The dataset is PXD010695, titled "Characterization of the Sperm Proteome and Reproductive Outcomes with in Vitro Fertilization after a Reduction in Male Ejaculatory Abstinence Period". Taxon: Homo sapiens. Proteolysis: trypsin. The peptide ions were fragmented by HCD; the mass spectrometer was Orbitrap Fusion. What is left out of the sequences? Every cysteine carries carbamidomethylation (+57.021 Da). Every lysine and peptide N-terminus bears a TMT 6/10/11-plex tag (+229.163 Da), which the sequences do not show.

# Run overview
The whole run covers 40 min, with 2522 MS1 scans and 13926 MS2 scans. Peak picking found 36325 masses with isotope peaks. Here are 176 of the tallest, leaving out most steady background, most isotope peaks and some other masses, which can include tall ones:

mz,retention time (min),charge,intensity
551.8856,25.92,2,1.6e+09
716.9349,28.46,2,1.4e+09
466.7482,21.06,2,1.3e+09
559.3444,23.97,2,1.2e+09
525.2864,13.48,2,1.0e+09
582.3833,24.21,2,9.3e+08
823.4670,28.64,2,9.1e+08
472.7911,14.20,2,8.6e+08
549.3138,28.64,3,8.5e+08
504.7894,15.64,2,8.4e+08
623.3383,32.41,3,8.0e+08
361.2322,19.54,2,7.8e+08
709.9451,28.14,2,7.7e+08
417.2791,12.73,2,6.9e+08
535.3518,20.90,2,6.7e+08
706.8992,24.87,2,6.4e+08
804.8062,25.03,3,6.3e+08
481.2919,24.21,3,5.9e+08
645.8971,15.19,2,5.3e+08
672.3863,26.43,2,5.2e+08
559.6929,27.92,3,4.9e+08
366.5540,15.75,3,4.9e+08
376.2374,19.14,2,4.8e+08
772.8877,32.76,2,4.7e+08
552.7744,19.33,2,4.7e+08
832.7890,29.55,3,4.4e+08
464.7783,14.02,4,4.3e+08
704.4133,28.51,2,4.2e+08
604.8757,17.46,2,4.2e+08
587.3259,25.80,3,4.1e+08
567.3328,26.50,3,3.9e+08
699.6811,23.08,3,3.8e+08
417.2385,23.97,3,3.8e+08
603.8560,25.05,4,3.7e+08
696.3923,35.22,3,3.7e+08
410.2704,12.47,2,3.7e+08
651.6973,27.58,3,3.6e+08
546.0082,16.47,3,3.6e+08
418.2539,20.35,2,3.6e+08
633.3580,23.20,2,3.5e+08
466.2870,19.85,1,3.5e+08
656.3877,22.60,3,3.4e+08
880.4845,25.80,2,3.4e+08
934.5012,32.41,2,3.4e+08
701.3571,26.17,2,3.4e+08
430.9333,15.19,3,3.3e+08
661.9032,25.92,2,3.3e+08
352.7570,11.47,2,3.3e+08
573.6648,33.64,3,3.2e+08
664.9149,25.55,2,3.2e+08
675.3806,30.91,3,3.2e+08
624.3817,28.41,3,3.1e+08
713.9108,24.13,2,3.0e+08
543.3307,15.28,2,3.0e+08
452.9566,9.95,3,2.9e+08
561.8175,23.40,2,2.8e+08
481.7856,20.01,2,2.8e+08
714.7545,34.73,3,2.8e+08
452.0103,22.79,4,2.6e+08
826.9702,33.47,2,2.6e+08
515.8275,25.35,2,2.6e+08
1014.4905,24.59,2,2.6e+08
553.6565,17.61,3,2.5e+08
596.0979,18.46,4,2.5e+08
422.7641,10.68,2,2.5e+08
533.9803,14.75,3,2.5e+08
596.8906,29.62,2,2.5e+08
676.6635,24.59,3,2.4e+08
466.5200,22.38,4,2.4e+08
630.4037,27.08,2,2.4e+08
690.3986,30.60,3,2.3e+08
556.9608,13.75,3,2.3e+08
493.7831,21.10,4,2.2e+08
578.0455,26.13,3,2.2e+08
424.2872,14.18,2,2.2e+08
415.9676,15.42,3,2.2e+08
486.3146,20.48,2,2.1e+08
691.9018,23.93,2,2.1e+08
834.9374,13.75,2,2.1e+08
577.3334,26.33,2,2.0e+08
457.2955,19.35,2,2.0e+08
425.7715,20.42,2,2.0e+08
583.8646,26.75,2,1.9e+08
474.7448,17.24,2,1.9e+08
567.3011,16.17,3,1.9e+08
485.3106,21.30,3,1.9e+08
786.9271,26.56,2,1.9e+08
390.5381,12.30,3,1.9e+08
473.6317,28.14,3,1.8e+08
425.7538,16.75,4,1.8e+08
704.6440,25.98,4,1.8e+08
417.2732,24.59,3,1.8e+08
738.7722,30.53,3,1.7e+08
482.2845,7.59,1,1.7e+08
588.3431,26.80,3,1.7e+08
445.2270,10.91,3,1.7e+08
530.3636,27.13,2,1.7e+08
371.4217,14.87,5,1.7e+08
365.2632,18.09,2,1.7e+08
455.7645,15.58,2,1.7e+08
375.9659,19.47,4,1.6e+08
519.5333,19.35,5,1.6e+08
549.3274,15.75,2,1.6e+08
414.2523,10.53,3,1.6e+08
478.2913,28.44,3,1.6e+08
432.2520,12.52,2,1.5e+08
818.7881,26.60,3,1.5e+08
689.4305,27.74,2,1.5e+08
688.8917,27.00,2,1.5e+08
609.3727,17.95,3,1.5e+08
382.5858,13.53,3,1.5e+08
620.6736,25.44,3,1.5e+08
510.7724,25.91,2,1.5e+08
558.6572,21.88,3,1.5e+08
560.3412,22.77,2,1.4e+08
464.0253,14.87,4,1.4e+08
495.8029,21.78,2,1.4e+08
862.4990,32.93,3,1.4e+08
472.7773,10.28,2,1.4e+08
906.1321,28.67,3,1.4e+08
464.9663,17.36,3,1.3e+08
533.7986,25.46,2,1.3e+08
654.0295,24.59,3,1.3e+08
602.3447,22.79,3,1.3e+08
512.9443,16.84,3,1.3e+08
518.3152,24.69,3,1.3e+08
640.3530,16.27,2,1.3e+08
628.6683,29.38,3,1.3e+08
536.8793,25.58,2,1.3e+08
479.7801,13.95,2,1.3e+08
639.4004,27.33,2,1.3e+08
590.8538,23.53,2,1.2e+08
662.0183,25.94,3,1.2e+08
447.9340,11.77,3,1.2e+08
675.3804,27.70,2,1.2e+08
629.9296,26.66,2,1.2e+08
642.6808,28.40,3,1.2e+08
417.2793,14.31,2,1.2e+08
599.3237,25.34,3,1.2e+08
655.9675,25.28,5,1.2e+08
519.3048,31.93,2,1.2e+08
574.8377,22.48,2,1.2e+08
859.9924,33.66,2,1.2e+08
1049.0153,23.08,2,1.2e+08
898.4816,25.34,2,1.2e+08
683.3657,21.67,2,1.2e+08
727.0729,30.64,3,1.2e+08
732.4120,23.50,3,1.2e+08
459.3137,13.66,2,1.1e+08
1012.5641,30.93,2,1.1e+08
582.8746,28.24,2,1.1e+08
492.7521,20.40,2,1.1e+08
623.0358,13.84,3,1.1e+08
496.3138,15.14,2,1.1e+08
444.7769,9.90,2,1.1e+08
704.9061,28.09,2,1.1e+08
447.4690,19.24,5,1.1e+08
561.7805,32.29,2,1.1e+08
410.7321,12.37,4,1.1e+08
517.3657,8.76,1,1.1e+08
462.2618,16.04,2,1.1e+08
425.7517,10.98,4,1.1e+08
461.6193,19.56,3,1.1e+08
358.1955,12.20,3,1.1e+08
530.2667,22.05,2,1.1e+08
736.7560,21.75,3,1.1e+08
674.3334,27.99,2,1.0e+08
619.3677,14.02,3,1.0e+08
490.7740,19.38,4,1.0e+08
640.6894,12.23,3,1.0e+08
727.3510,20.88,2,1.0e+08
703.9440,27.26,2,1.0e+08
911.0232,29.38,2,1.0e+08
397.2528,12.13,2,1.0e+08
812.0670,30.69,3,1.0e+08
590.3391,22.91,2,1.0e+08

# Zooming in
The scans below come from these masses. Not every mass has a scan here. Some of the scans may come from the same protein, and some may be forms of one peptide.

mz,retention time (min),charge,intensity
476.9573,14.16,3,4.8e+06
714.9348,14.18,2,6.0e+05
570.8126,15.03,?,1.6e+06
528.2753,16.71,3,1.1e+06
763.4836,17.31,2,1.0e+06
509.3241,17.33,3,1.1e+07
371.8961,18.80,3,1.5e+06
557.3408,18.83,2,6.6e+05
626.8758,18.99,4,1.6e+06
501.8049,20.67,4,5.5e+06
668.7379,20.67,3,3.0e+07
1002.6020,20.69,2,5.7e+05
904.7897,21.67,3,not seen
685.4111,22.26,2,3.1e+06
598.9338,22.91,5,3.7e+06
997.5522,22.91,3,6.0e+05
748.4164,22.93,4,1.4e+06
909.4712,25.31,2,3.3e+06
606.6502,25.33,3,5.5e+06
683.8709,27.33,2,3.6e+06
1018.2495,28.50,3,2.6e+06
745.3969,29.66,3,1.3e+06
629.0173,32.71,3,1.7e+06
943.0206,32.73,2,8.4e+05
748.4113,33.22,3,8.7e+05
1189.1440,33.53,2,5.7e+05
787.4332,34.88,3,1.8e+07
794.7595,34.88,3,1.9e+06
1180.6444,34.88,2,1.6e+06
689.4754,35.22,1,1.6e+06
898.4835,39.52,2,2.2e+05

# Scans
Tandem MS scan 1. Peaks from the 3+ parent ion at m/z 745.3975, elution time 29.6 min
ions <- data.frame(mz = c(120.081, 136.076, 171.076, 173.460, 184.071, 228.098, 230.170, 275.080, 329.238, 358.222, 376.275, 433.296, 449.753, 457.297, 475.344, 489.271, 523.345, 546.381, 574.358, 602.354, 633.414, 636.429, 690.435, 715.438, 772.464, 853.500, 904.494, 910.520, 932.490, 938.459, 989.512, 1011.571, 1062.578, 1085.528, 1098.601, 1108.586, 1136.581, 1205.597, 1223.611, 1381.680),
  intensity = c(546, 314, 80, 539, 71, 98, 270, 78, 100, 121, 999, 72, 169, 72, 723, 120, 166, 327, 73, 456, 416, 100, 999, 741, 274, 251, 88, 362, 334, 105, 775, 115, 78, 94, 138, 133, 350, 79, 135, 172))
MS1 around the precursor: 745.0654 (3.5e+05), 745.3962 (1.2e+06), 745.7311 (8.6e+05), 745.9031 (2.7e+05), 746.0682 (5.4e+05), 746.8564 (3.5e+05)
What it could be:
  VCLIGCGFSTGYGSAVK (almost certain, 99%)
Peak assignments:
F immonium: 120.081
Y immonium: 136.076
tag ion: 230.170
internal GCG: 275.080
b1: 329.238
y1: 376.275
y2: 475.344
b2: 489.271
y3: 546.381
a3: 574.358
b3: 602.354
y4: 633.414
y5: 690.435
b4: 715.438
b5: 772.464
y6: 853.500
a6: 904.494
y7: 910.520
b6: 932.490
b7: 989.512
y8: 1011.571
y9: 1098.601
a8: 1108.586
b8: 1136.581
b9-H2O: 1205.597
b9: 1223.611
b11: 1381.680

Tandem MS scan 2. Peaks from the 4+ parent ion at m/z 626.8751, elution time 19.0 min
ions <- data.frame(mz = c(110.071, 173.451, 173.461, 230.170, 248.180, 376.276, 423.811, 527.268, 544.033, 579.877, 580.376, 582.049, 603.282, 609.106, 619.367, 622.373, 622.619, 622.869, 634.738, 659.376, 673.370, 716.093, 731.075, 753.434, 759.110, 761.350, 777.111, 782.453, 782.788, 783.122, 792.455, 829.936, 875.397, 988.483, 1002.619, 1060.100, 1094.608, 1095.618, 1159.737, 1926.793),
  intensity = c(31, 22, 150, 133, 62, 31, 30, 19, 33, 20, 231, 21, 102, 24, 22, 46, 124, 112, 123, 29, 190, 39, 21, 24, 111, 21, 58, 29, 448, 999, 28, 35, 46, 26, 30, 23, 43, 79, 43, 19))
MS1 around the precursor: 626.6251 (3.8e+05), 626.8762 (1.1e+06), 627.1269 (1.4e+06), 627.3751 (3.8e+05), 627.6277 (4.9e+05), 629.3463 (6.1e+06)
What it could be:
  EEDSANLKPSELKK (almost certain, 99%)
Peak assignments:
tag ion: 230.170
y1: 376.276
y3(2+): 423.811
y8(3+): 544.033
y6(2+): 580.376
y9(3+): 582.049
b3: 603.282
prec-H2O(4+): 622.373
prec-NH3(4+): 622.619
prec-NH3(4+) M+1: 622.869
y11(3+): 634.738
b8(2+): 673.370
y13(3+): 716.093
b5: 761.350
b11(2+): 829.936
b6: 875.397
b7: 988.483
y6: 1159.737

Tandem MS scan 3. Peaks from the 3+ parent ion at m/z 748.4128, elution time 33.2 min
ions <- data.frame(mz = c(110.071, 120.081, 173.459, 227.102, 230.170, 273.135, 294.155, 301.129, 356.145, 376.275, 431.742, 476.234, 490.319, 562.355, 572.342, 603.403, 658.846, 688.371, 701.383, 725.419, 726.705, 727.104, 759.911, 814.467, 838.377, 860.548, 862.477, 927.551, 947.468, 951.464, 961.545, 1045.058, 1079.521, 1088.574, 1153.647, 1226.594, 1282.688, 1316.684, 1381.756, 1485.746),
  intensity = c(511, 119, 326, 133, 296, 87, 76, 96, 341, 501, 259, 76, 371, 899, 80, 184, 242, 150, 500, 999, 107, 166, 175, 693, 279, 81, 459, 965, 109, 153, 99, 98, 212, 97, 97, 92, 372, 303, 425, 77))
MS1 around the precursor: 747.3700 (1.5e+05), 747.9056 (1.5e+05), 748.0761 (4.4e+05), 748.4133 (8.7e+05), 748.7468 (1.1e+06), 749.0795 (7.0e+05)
What it could be:
  VGWEILPEEVHYWK (almost certain, 99%)
Peak assignments:
H immonium: 110.071
internal PE: 227.102
tag ion: 230.170
internal HY-CO: 273.135
internal HY: 301.129
internal PEE: 356.145
y1: 376.275
y4(2+): 431.742
y2: 562.355
b3: 572.342
y8(2+): 658.846
b4: 701.383
y3: 725.419
b11(2+): 759.911
b5: 814.467
y4: 862.477
b6: 927.551
y5: 961.545
b8: 1153.647
b9: 1282.688
y8: 1316.684
b10: 1381.756

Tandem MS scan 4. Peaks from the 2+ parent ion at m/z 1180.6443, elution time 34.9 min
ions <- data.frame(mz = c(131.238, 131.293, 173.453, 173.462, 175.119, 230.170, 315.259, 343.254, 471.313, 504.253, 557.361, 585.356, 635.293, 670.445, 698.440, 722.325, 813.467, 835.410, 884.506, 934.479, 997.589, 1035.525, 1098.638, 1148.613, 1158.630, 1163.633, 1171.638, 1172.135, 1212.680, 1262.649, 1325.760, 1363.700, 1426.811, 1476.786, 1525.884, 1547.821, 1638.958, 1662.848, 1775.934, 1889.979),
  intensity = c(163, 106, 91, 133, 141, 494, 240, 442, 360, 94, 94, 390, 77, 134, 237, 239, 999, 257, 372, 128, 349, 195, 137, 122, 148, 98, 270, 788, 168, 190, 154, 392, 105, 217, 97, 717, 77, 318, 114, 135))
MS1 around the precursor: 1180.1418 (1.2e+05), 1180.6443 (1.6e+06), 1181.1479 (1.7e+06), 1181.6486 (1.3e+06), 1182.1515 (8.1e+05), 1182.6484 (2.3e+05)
What it could be:
  LQNLDALTNLTVLSMQSNR (almost certain, 99%)
Peak assignments:
y1: 175.119
tag ion: 230.170
a1: 315.259
b1: 343.254
b2: 471.313
y4: 504.253
a3: 557.361
b3: 585.356
y5: 635.293
a4: 670.445
b4: 698.440
y6: 722.325
b5: 813.467
y7: 835.410
b6: 884.506
y8: 934.479
b7: 997.589
y9: 1035.525
b8: 1098.638
y10: 1148.613
prec-H2O(2+): 1171.638
prec-NH3(2+): 1172.135
b9: 1212.680
y11: 1262.649
b10: 1325.760
y12: 1363.700
b11: 1426.811
y13: 1476.786
b12: 1525.884
y14: 1547.821
b13: 1638.958
y15: 1662.848
y16: 1775.934
y17: 1889.979

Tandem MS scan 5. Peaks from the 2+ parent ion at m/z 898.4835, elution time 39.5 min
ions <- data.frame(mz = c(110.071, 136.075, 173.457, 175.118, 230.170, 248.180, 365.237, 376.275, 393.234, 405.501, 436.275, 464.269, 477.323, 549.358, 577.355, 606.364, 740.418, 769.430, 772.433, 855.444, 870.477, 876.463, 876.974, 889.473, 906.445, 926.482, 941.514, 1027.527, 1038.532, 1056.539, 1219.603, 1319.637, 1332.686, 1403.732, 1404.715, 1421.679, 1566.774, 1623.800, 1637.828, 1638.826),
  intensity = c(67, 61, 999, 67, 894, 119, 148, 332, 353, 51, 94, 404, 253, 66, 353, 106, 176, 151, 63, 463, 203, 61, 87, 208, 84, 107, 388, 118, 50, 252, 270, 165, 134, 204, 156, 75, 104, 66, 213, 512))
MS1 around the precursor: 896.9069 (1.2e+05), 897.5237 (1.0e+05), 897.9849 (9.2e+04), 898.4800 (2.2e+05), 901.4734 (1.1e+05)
What it could be:
  YALYDATYETK (almost certain, 99%)
Peak assignments:
Y immonium: 136.075
tag ion: 230.170
a1: 365.237
y1: 376.275
b1: 393.234
a2: 436.275
b2: 464.269
y2: 477.323
a3: 549.358
b3: 577.355
y3: 606.364
b4: 740.418
y4: 769.430
b5: 855.444
y5: 870.477
prec-H2O(2+): 889.473
b6: 926.482
y6: 941.514
b7: 1027.527
y7-H2O: 1038.532
y7: 1056.539
y8: 1219.603
b9: 1319.637
y9: 1332.686
y10: 1403.732

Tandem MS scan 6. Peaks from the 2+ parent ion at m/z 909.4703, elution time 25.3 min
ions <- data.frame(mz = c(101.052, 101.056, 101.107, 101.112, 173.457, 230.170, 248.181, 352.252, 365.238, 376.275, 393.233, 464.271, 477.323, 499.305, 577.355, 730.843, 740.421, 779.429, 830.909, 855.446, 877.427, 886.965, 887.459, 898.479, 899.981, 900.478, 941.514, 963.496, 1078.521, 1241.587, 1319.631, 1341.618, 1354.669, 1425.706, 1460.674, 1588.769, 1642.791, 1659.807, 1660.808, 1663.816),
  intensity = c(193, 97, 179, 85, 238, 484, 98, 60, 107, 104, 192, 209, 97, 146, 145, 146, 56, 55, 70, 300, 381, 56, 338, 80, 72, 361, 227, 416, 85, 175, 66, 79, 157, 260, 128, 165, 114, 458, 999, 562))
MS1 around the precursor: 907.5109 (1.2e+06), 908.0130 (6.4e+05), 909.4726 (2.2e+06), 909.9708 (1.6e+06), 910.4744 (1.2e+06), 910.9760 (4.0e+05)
Compared with scan 5, the neutral mass is about 21.97 Da heavier. The peaks in common include that scan's b1, b2, b3, b4, b5, y1 and y2. Shifted by that mass: that scan's b9 to 1341.618, y6 to 963.496, y7 to 1078.521, y8 to 1241.587, y9 to 1354.669.
What it could be:
  YALYDATYETK with a sodium ion in place of a proton (+21.982 Da) (unlocalised) (highly likely, 90%)
Peak assignments:
tag ion: 230.170
a1: 365.238
y1: 376.275
b1: 393.233
b2: 464.271
y2: 477.323
b3: 577.355
b4: 740.421
b5: 855.446
y6: 963.496
y7: 1078.521
y8: 1241.587
b9: 1341.618
y9: 1354.669
y10: 1425.706

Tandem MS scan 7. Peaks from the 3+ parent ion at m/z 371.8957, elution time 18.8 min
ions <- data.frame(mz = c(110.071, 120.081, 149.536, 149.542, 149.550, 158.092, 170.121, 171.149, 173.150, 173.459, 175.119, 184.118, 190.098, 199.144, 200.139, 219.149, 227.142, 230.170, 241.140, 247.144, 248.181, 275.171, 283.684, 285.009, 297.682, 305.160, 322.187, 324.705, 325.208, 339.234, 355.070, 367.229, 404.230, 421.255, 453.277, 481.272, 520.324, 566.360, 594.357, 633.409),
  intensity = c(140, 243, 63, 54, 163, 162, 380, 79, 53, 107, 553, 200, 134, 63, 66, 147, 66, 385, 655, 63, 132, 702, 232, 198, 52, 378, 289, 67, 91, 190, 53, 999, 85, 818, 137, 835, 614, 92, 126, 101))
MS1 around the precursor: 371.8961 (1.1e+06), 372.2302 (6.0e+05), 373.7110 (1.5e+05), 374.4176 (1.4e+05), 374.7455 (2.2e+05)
What it could be:
  HNLVVFR (almost certain, 99%)
Peak assignments:
H immonium: 110.071
F immonium: 120.081
y1-NH3: 158.092
internal VV-CO: 171.149
y1: 175.119
b1(2+): 184.118
internal VV: 199.144
internal VF-CO: 219.149
tag ion: 230.170
b2(2+): 241.140
internal VF: 247.144
b3(2+): 297.682
y2-NH3: 305.160
y2: 322.187
a1: 339.234
b1: 367.229
y3-NH3: 404.230
y3: 421.255
a2: 453.277
b2: 481.272
y4: 520.324
a3: 566.360
b3: 594.357
y5: 633.409

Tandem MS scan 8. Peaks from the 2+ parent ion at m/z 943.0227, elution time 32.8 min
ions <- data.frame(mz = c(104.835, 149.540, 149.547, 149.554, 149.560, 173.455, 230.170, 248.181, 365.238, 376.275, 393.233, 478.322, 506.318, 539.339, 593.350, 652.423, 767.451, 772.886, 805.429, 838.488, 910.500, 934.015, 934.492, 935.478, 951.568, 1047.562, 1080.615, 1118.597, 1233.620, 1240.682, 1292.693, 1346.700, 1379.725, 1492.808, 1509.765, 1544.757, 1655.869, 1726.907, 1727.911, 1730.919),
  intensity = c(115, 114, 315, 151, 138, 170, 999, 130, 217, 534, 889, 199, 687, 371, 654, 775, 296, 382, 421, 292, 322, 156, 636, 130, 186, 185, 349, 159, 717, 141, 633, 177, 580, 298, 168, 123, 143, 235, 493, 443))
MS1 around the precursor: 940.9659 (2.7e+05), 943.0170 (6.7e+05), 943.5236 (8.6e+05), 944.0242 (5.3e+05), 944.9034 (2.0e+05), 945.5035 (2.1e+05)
What it could be:
  YISPDQ(deam)LADLYK (almost certain, 99%)
Peak assignments:
tag ion: 230.170
a1: 365.238
y1: 376.275
b1: 393.233
a2: 478.322
b2: 506.318
y2: 539.339
b3: 593.350
y3: 652.423
y4: 767.451
b5: 805.429
y5: 838.488
prec-H2O(2+): 934.015
y6: 951.568
b7: 1047.562
y7: 1080.615
b8: 1118.597
b9: 1233.620
y9: 1292.693
b10: 1346.700
y10: 1379.725
y11: 1492.808
b11: 1509.765

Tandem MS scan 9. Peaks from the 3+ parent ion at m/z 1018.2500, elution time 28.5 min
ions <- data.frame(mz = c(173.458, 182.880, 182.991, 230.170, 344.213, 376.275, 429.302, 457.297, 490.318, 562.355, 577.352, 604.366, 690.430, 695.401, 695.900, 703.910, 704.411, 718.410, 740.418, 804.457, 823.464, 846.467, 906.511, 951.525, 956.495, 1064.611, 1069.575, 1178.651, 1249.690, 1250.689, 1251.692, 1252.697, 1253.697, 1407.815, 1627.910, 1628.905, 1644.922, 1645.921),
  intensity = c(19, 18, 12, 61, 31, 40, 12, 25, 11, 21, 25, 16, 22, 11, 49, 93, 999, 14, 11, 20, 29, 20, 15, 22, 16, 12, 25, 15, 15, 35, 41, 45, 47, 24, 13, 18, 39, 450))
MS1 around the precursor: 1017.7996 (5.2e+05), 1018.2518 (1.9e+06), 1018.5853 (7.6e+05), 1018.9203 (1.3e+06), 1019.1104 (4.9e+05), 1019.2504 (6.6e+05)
What it could be: no peptide assigned

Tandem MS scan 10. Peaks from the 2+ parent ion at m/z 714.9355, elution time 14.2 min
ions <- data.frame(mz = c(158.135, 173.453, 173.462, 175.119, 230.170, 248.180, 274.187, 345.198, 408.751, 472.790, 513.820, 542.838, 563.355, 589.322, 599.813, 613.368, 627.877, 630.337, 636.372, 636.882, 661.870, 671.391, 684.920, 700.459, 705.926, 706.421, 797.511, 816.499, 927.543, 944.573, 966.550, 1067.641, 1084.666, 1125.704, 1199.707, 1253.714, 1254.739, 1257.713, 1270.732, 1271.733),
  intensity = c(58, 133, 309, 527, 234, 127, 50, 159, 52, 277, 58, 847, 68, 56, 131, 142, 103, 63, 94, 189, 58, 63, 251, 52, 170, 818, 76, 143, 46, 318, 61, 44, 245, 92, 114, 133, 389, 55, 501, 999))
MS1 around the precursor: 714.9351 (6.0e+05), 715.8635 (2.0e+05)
What it could be:
  DNKPLVER (highly likely, 95%)
Peak assignments:
y1: 175.119
tag ion: 230.170
b1: 345.198
b5(2+): 513.820
y7(2+): 542.838
b6(2+): 563.355
y5: 613.368
b7(2+): 627.877
prec-H2O(2+): 705.926
prec-NH3(2+): 706.421
b3: 816.499
y7-NH3: 1067.641
y7: 1084.666
b6: 1125.704
b7: 1254.739

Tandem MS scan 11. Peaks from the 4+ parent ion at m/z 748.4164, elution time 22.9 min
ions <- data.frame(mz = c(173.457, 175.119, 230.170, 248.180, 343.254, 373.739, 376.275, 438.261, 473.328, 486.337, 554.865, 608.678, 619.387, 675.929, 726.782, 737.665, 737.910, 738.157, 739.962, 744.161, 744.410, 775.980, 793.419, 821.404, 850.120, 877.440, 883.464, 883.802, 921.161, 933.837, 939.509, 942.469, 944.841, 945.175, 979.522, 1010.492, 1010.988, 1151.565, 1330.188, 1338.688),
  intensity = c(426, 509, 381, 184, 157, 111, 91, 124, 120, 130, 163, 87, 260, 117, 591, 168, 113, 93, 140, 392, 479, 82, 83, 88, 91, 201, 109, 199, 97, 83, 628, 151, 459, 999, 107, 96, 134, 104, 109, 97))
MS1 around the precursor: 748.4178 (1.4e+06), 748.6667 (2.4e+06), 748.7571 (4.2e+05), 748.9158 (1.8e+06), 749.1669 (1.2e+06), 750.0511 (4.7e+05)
What it could be:
  LTGIKHELQANCYEEVKDR (almost certain, 99%)
Peak assignments:
y1: 175.119
tag ion: 230.170
b1: 343.254
y4(2+): 373.739
y5(2+): 438.261
a3: 473.328
b5(2+): 486.337
b6(2+): 554.865
b12(3+): 608.678
b7(2+): 619.387
b8(2+): 675.929
b9(2+): 739.962
prec-NH3(4+): 744.161
prec-NH3(4+) M+1: 744.410
y12(2+): 877.440
y18(3+): 883.464
y18(3+) M+1: 883.802
b18(3+): 939.509
y14(2+): 1010.492
y14(2+) M+1: 1010.988

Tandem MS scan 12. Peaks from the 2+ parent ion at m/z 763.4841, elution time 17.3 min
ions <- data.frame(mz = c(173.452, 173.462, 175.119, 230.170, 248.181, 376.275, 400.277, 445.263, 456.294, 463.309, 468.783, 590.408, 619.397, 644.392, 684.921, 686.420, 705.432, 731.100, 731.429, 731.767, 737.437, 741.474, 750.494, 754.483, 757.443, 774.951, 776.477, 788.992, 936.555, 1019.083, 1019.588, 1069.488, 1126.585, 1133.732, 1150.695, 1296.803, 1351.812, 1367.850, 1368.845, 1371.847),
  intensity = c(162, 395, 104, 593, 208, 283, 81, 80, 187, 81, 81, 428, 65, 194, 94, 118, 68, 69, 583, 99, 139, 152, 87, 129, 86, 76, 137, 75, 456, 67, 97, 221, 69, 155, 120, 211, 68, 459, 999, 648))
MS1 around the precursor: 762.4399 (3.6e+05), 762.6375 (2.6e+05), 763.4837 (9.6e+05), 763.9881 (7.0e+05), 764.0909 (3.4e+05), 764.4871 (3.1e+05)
What it could be:
  YKADTLK (almost certain, 99%)
Peak assignments:
tag ion: 230.170
y1: 376.275
b4(2+): 468.783
y3: 590.408
y4: 705.432
b2: 750.494
prec-H2O(2+): 754.483
y5: 776.477
b4: 936.555
b5-H2O: 1019.588
y6: 1133.732
b6: 1150.695

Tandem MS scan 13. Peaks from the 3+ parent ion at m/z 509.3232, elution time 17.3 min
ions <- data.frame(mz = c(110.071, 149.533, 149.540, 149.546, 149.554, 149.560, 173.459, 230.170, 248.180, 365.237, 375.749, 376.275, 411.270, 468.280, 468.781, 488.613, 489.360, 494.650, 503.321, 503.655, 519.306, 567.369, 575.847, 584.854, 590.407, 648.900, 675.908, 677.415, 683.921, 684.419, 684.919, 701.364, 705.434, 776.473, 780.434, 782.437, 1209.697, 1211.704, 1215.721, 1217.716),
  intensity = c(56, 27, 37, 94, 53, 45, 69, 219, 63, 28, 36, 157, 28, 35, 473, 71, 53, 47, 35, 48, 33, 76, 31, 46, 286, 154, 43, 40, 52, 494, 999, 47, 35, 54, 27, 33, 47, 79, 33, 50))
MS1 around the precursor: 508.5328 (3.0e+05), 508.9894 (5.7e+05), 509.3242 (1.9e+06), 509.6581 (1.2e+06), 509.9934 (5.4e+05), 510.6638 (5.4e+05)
Same neutral mass as scan 12, in a different charge state and at about the same time. The peaks in common include that scan's b4(2+), y1, y3, y4 and y5.
What it could be:
  YKADTLK (almost certain, 99%)
Peak assignments:
tag ion: 230.170
a1: 365.237
b2(2+): 375.749
y1: 376.275
b3(2+): 411.270
b4(2+): 468.781
y2: 489.360
prec-H2O(3+): 503.321
prec-H2O(3+) M+1: 503.655
b5(2+): 519.306
y6(2+): 567.369
b6(2+): 575.847
y3: 590.407
y4: 705.434
y5: 776.473

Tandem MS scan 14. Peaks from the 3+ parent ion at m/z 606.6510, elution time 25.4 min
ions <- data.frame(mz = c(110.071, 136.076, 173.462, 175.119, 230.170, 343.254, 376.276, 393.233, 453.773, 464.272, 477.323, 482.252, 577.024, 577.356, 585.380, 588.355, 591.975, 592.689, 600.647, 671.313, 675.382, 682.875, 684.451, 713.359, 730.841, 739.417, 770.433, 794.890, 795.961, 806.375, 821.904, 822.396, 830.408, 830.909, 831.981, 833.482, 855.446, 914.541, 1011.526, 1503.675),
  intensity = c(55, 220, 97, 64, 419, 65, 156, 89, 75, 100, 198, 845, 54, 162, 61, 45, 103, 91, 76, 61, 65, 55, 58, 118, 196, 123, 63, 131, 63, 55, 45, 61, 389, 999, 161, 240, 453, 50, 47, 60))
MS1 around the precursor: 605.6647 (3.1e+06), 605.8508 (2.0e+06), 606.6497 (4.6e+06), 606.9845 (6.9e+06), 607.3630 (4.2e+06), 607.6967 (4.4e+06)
The same neutral mass as scan 6, at another charge and at about the same time. The peaks in common include scan 6's b1, b2, b3, b5, y1 and y2.
What it could be:
  YALYDATYETK, carrying a sodium ion in place of a proton (+21.982 Da) at an undetermined site (highly likely, 90%)
Peak assignments:
Y immonium: 136.076
tag ion: 230.170
y1: 376.276
b1: 393.233
b2: 464.272
y2: 477.323
y6(2+): 482.252
b3: 577.356
prec-H2O(3+): 600.647
y10(2+): 713.359
b5: 855.446

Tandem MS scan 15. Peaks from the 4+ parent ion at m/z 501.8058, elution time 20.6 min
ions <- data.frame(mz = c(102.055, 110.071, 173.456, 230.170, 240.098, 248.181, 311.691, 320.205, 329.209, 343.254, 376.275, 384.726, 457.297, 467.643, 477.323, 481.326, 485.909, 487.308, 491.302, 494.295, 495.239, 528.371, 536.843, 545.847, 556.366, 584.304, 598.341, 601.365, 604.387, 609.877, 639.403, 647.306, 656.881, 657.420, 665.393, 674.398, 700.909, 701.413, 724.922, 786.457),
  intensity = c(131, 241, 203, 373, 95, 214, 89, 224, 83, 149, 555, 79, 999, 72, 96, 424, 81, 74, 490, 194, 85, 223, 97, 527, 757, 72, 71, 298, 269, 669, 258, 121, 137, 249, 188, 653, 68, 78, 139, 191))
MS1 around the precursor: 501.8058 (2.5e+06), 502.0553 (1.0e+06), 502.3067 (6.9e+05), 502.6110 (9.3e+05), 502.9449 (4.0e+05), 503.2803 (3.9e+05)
What it could be:
  LNVTEQEKIDK (almost certain, 99%)
Peak assignments:
E immonium: 102.055
tag ion: 230.170
b1: 343.254
y1: 376.275
b2: 457.297
y4(2+): 481.326
internal EK: 487.308
y2: 491.302
a3: 528.371
y5-H2O(2+): 536.843
y5(2+): 545.847
b3: 556.366
y6-NH3(2+): 601.365
y3: 604.387
y6(2+): 609.877
b4-H2O: 639.403
b4: 657.420
y7-H2O(2+): 665.393
y7(2+): 674.398
b8(2+): 700.909
b8(2+) M+1: 701.413
y8(2+): 724.922
b5: 786.457

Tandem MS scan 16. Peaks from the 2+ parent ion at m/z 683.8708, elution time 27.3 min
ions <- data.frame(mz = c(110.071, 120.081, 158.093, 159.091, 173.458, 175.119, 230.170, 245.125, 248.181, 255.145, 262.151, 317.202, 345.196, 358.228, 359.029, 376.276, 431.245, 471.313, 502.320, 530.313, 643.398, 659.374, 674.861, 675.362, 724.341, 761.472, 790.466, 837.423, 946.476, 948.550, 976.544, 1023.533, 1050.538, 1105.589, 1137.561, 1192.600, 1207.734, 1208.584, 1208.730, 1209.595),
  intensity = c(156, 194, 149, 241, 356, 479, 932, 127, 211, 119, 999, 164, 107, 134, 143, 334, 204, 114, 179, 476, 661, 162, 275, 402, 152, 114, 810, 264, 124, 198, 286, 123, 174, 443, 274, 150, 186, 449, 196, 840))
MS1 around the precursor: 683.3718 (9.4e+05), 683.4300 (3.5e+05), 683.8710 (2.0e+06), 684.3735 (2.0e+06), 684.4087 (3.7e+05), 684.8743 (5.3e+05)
What it could be:
  SNVIFWESR (almost certain, 99%)
Peak assignments:
F immonium: 120.081
y1-NH3: 158.093
W immonium: 159.091
y1: 175.119
tag ion: 230.170
y2-NH3: 245.125
y2: 262.151
b1: 317.202
b2: 431.245
a3: 502.320
b3: 530.313
b4: 643.398
prec-H2O(2+): 674.861
prec-NH3(2+): 675.362
y5: 724.341
b5: 790.466
y6: 837.423
a6: 948.550
b6: 976.544
y8: 1050.538
b7: 1105.589

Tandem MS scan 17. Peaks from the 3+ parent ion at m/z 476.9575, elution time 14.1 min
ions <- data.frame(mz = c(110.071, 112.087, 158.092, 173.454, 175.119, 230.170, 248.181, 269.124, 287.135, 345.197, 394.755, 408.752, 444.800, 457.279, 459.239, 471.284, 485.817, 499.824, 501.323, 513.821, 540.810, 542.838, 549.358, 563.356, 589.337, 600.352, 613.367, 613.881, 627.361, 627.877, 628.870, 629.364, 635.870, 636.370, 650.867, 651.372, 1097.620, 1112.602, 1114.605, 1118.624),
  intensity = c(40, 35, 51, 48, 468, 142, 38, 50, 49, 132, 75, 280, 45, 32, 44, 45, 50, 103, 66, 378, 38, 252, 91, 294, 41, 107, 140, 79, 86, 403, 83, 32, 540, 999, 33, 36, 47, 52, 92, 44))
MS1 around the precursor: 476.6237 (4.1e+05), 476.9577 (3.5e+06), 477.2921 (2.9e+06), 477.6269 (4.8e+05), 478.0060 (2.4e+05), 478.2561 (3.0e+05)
The same neutral mass as scan 10, at another charge and at about the same time. Recurring here: scan 10's b1, b5(2+), b6(2+), b7(2+), y1, y5 and y7(2+).
What it could be:
  DNKPLVER (almost certain, 99%)
Peak assignments:
R-NH3 immonium: 112.087
y1-NH3: 158.092
y1: 175.119
tag ion: 230.170
y2-NH3: 287.135
b1: 345.197
b3(2+): 408.752
b4(2+): 457.279
b2: 459.239
prec-NH3(3+): 471.284
y6(2+): 485.817
b5(2+): 513.821
y7(2+): 542.838
b6(2+): 563.356
y5: 613.367
b7(2+): 627.877

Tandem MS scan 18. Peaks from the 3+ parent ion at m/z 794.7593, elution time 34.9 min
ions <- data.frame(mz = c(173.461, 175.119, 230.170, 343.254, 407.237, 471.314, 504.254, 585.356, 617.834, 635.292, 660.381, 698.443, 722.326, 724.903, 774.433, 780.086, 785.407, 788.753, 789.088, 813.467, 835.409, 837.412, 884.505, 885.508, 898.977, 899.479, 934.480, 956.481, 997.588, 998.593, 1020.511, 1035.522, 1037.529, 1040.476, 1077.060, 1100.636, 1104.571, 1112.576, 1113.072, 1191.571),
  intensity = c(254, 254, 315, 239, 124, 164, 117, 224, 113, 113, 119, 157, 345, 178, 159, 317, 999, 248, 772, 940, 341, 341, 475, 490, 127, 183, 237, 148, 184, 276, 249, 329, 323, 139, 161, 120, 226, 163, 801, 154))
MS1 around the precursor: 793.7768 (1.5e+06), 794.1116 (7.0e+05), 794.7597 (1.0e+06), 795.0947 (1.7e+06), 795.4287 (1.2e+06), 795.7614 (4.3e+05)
What it could be: unassigned

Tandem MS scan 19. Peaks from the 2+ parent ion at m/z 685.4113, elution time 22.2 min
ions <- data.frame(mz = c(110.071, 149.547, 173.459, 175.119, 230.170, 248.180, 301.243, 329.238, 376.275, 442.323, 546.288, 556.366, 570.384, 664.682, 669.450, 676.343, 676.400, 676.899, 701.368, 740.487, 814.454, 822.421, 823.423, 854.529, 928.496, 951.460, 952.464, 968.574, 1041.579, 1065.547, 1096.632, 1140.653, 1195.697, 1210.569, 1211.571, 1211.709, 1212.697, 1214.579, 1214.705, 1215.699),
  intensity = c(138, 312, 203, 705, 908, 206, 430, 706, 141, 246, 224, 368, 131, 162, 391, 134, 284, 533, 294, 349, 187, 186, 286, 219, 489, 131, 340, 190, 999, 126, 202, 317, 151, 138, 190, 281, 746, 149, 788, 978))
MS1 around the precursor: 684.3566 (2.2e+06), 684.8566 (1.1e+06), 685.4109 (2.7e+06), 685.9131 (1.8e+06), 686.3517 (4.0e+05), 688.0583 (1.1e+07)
What it could be:
  VLNLANNQVR (almost certain, 99%)
Peak assignments:
y1: 175.119
tag ion: 230.170
a1: 301.243
b1: 329.238
b2: 442.323
b3: 556.366
b4: 669.450
prec-H2O(2+): 676.400
prec-NH3(2+): 676.899
y6: 701.368
b5: 740.487
y7: 814.454
b6: 854.529
y8: 928.496
b7: 968.574
y9: 1041.579
b8: 1096.632
b9: 1195.697

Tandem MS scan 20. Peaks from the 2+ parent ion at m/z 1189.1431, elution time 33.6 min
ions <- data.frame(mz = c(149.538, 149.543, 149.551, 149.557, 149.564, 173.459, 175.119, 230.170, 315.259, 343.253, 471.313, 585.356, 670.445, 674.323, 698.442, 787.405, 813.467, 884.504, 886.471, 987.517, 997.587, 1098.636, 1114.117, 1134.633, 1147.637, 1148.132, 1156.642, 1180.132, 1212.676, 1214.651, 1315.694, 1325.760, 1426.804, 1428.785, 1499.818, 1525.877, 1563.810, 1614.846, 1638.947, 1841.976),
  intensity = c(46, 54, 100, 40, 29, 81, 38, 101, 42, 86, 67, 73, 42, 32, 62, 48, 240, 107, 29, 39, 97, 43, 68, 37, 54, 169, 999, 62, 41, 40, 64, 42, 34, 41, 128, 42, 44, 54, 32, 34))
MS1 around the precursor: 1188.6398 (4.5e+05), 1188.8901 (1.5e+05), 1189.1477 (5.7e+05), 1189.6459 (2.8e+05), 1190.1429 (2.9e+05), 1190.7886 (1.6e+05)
What it could be:
  LQNLDALTNLTVLSM(ox)QSNR via the M+1 peak (almost certain, 99%)
Peak assignments:
y1: 175.119
tag ion: 230.170
a1: 315.259
b1: 343.253
b2: 471.313
b3: 585.356
a4: 670.445
y6-CH4SO: 674.323
b4: 698.442
y7-CH4SO: 787.405
b5: 813.467
b6: 884.504
y8-CH4SO: 886.471
y9-CH4SO: 987.517
b7: 997.587
b8: 1098.636
prec-CH4SO(2+): 1156.642
prec-NH3(2+): 1180.132
b9: 1212.676
y11-CH4SO: 1214.651
y12-CH4SO: 1315.694
b10: 1325.760
b11: 1426.804
y13-CH4SO: 1428.785
y14-CH4SO: 1499.818
b12: 1525.877
y14: 1563.810
y15-CH4SO: 1614.846
b13: 1638.947
y17-CH4SO: 1841.976

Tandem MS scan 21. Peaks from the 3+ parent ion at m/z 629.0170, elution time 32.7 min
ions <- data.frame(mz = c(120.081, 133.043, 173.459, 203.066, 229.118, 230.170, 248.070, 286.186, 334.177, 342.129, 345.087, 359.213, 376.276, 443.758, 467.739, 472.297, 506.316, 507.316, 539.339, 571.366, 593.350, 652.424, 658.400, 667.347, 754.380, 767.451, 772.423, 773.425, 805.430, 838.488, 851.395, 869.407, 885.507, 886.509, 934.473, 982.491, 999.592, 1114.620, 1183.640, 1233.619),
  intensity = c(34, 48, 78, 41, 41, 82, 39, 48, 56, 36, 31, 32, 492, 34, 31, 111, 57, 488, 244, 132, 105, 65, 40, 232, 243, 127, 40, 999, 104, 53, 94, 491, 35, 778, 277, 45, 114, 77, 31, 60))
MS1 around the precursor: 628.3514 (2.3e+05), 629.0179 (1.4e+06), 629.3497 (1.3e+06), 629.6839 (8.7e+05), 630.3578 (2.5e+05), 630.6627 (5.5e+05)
The same neutral mass as scan 8, at another charge and at about the same time. Shared peaks include scan 8's b3, b5, b9, y1, y2, y3, y4 and y5.
What it could be:
  YISPDQ(deam)LADLYK (almost certain, 99%)
Peak assignments:
tag ion: 230.170
internal PDQ(deam): 342.129
y1: 376.276
b2: 506.316
y2: 539.339
b3: 593.350
y3: 652.424
y4: 767.451
b5: 805.430
y5: 838.488
b6: 934.473
b9: 1233.619

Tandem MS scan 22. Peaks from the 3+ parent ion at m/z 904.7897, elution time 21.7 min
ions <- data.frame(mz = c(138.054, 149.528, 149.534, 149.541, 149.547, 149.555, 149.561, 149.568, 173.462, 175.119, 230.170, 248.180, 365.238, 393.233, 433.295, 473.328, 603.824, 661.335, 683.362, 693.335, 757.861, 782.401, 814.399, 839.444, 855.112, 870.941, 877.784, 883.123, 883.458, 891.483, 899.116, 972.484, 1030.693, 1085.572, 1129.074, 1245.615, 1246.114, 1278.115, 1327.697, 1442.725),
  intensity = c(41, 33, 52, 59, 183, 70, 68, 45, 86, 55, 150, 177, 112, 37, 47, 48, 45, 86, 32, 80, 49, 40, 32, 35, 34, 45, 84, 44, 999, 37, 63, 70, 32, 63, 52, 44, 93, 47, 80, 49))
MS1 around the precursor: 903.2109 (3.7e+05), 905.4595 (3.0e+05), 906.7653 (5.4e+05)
What it could be:
  YM(ox)EEKDDEILQQNNELAR (highly likely, 90%)
Peak assignments:
y1: 175.119
tag ion: 230.170
a1: 365.238
b1: 393.233
b7(2+): 693.335
b8(2+): 757.861
b9(2+): 814.399
b10(2+): 870.941
prec-CH4SO(3+): 883.458
prec-NH3(3+): 899.116
y8: 972.484
y9: 1085.572
y11: 1327.697
y12: 1442.725

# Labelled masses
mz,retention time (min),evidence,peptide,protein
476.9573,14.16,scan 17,DNKPLVER,SRP68
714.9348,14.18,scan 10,DNKPLVER,SRP68
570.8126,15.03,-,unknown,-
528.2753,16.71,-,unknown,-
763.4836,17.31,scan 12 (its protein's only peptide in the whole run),YKADTLK,EIF2B1 (rests on one peptide)
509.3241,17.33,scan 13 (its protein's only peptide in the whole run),YKADTLK,EIF2B1 (rests on one peptide)
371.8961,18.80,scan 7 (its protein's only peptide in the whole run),HNLVVFR,IFT56 (rests on one peptide)
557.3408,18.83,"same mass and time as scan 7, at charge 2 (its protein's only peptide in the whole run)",HNLVVFR,IFT56 (rests on one peptide)
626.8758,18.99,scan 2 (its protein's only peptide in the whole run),EEDSANLKPSELKK,CD2AP (rests on one peptide)
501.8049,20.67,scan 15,LNVTEQEKIDK,ENO1
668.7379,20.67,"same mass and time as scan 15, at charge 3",LNVTEQEKIDK,ENO1
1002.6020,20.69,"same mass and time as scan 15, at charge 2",LNVTEQEKIDK,ENO1
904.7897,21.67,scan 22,YM(ox)EEKDDEILQQNNELAR,CCDC42
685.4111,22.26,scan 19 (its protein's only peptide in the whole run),VLNLANNQVR,TCTE1 (rests on one peptide)
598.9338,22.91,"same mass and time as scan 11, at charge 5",LTGIKHELQANCYEEVKDR,CFL1
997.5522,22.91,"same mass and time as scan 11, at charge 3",LTGIKHELQANCYEEVKDR,CFL1
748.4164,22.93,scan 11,LTGIKHELQANCYEEVKDR,CFL1
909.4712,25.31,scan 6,YALYDATYETK + a sodium ion in place of a proton (+21.982 Da) (site open),CFL1 (or a close relative)
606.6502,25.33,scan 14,YALYDATYETK with a sodium ion in place of a proton (+21.982 Da) (unlocalised),CFL1 (or a close relative)
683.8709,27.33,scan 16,SNVIFWESR,CCDC42
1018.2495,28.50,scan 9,unknown,-
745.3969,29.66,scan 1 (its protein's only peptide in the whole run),VCLIGCGFSTGYGSAVK,ADH1C (rests on one peptide)
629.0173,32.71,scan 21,YISPDQ(deam)LADLYK,ENO1
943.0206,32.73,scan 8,YISPDQ(deam)LADLYK,ENO1
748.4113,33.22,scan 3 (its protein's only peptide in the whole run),VGWEILPEEVHYWK,TEX50 (rests on one peptide)
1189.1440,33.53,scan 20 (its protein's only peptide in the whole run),LQNLDALTNLTVLSM(ox)QSNR via the M+1 peak,PPP1R7 (rests on one peptide)
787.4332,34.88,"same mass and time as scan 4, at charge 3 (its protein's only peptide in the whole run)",LQNLDALTNLTVLSMQSNR,PPP1R7 (rests on one peptide)
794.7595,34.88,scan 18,unknown,-
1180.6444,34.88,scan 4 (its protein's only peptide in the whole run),LQNLDALTNLTVLSMQSNR,PPP1R7 (rests on one peptide)
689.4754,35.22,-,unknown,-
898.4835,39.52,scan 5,YALYDATYETK,CFL1 (or a close relative)

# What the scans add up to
- Scans 5, 6, 11 and 14: 2 peptides of Cofilin-1 (CFL1, P23528). These scans cover residues 82-92 and 128-146 of its 166 residues. 1 of the peptides could also come from a close relative.
- Scans 8, 15 and 21: 2 peptides of Alpha-enolase (ENO1, P06733). These scans cover residues 82-92 and 270-281 of its 434 residues.
- Scans 16 and 22: 2 peptides of Coiled-coil domain-containing protein 42 (CCDC42, Q96M95). These scans cover residues 206-223 and 233-241 of its 316 residues.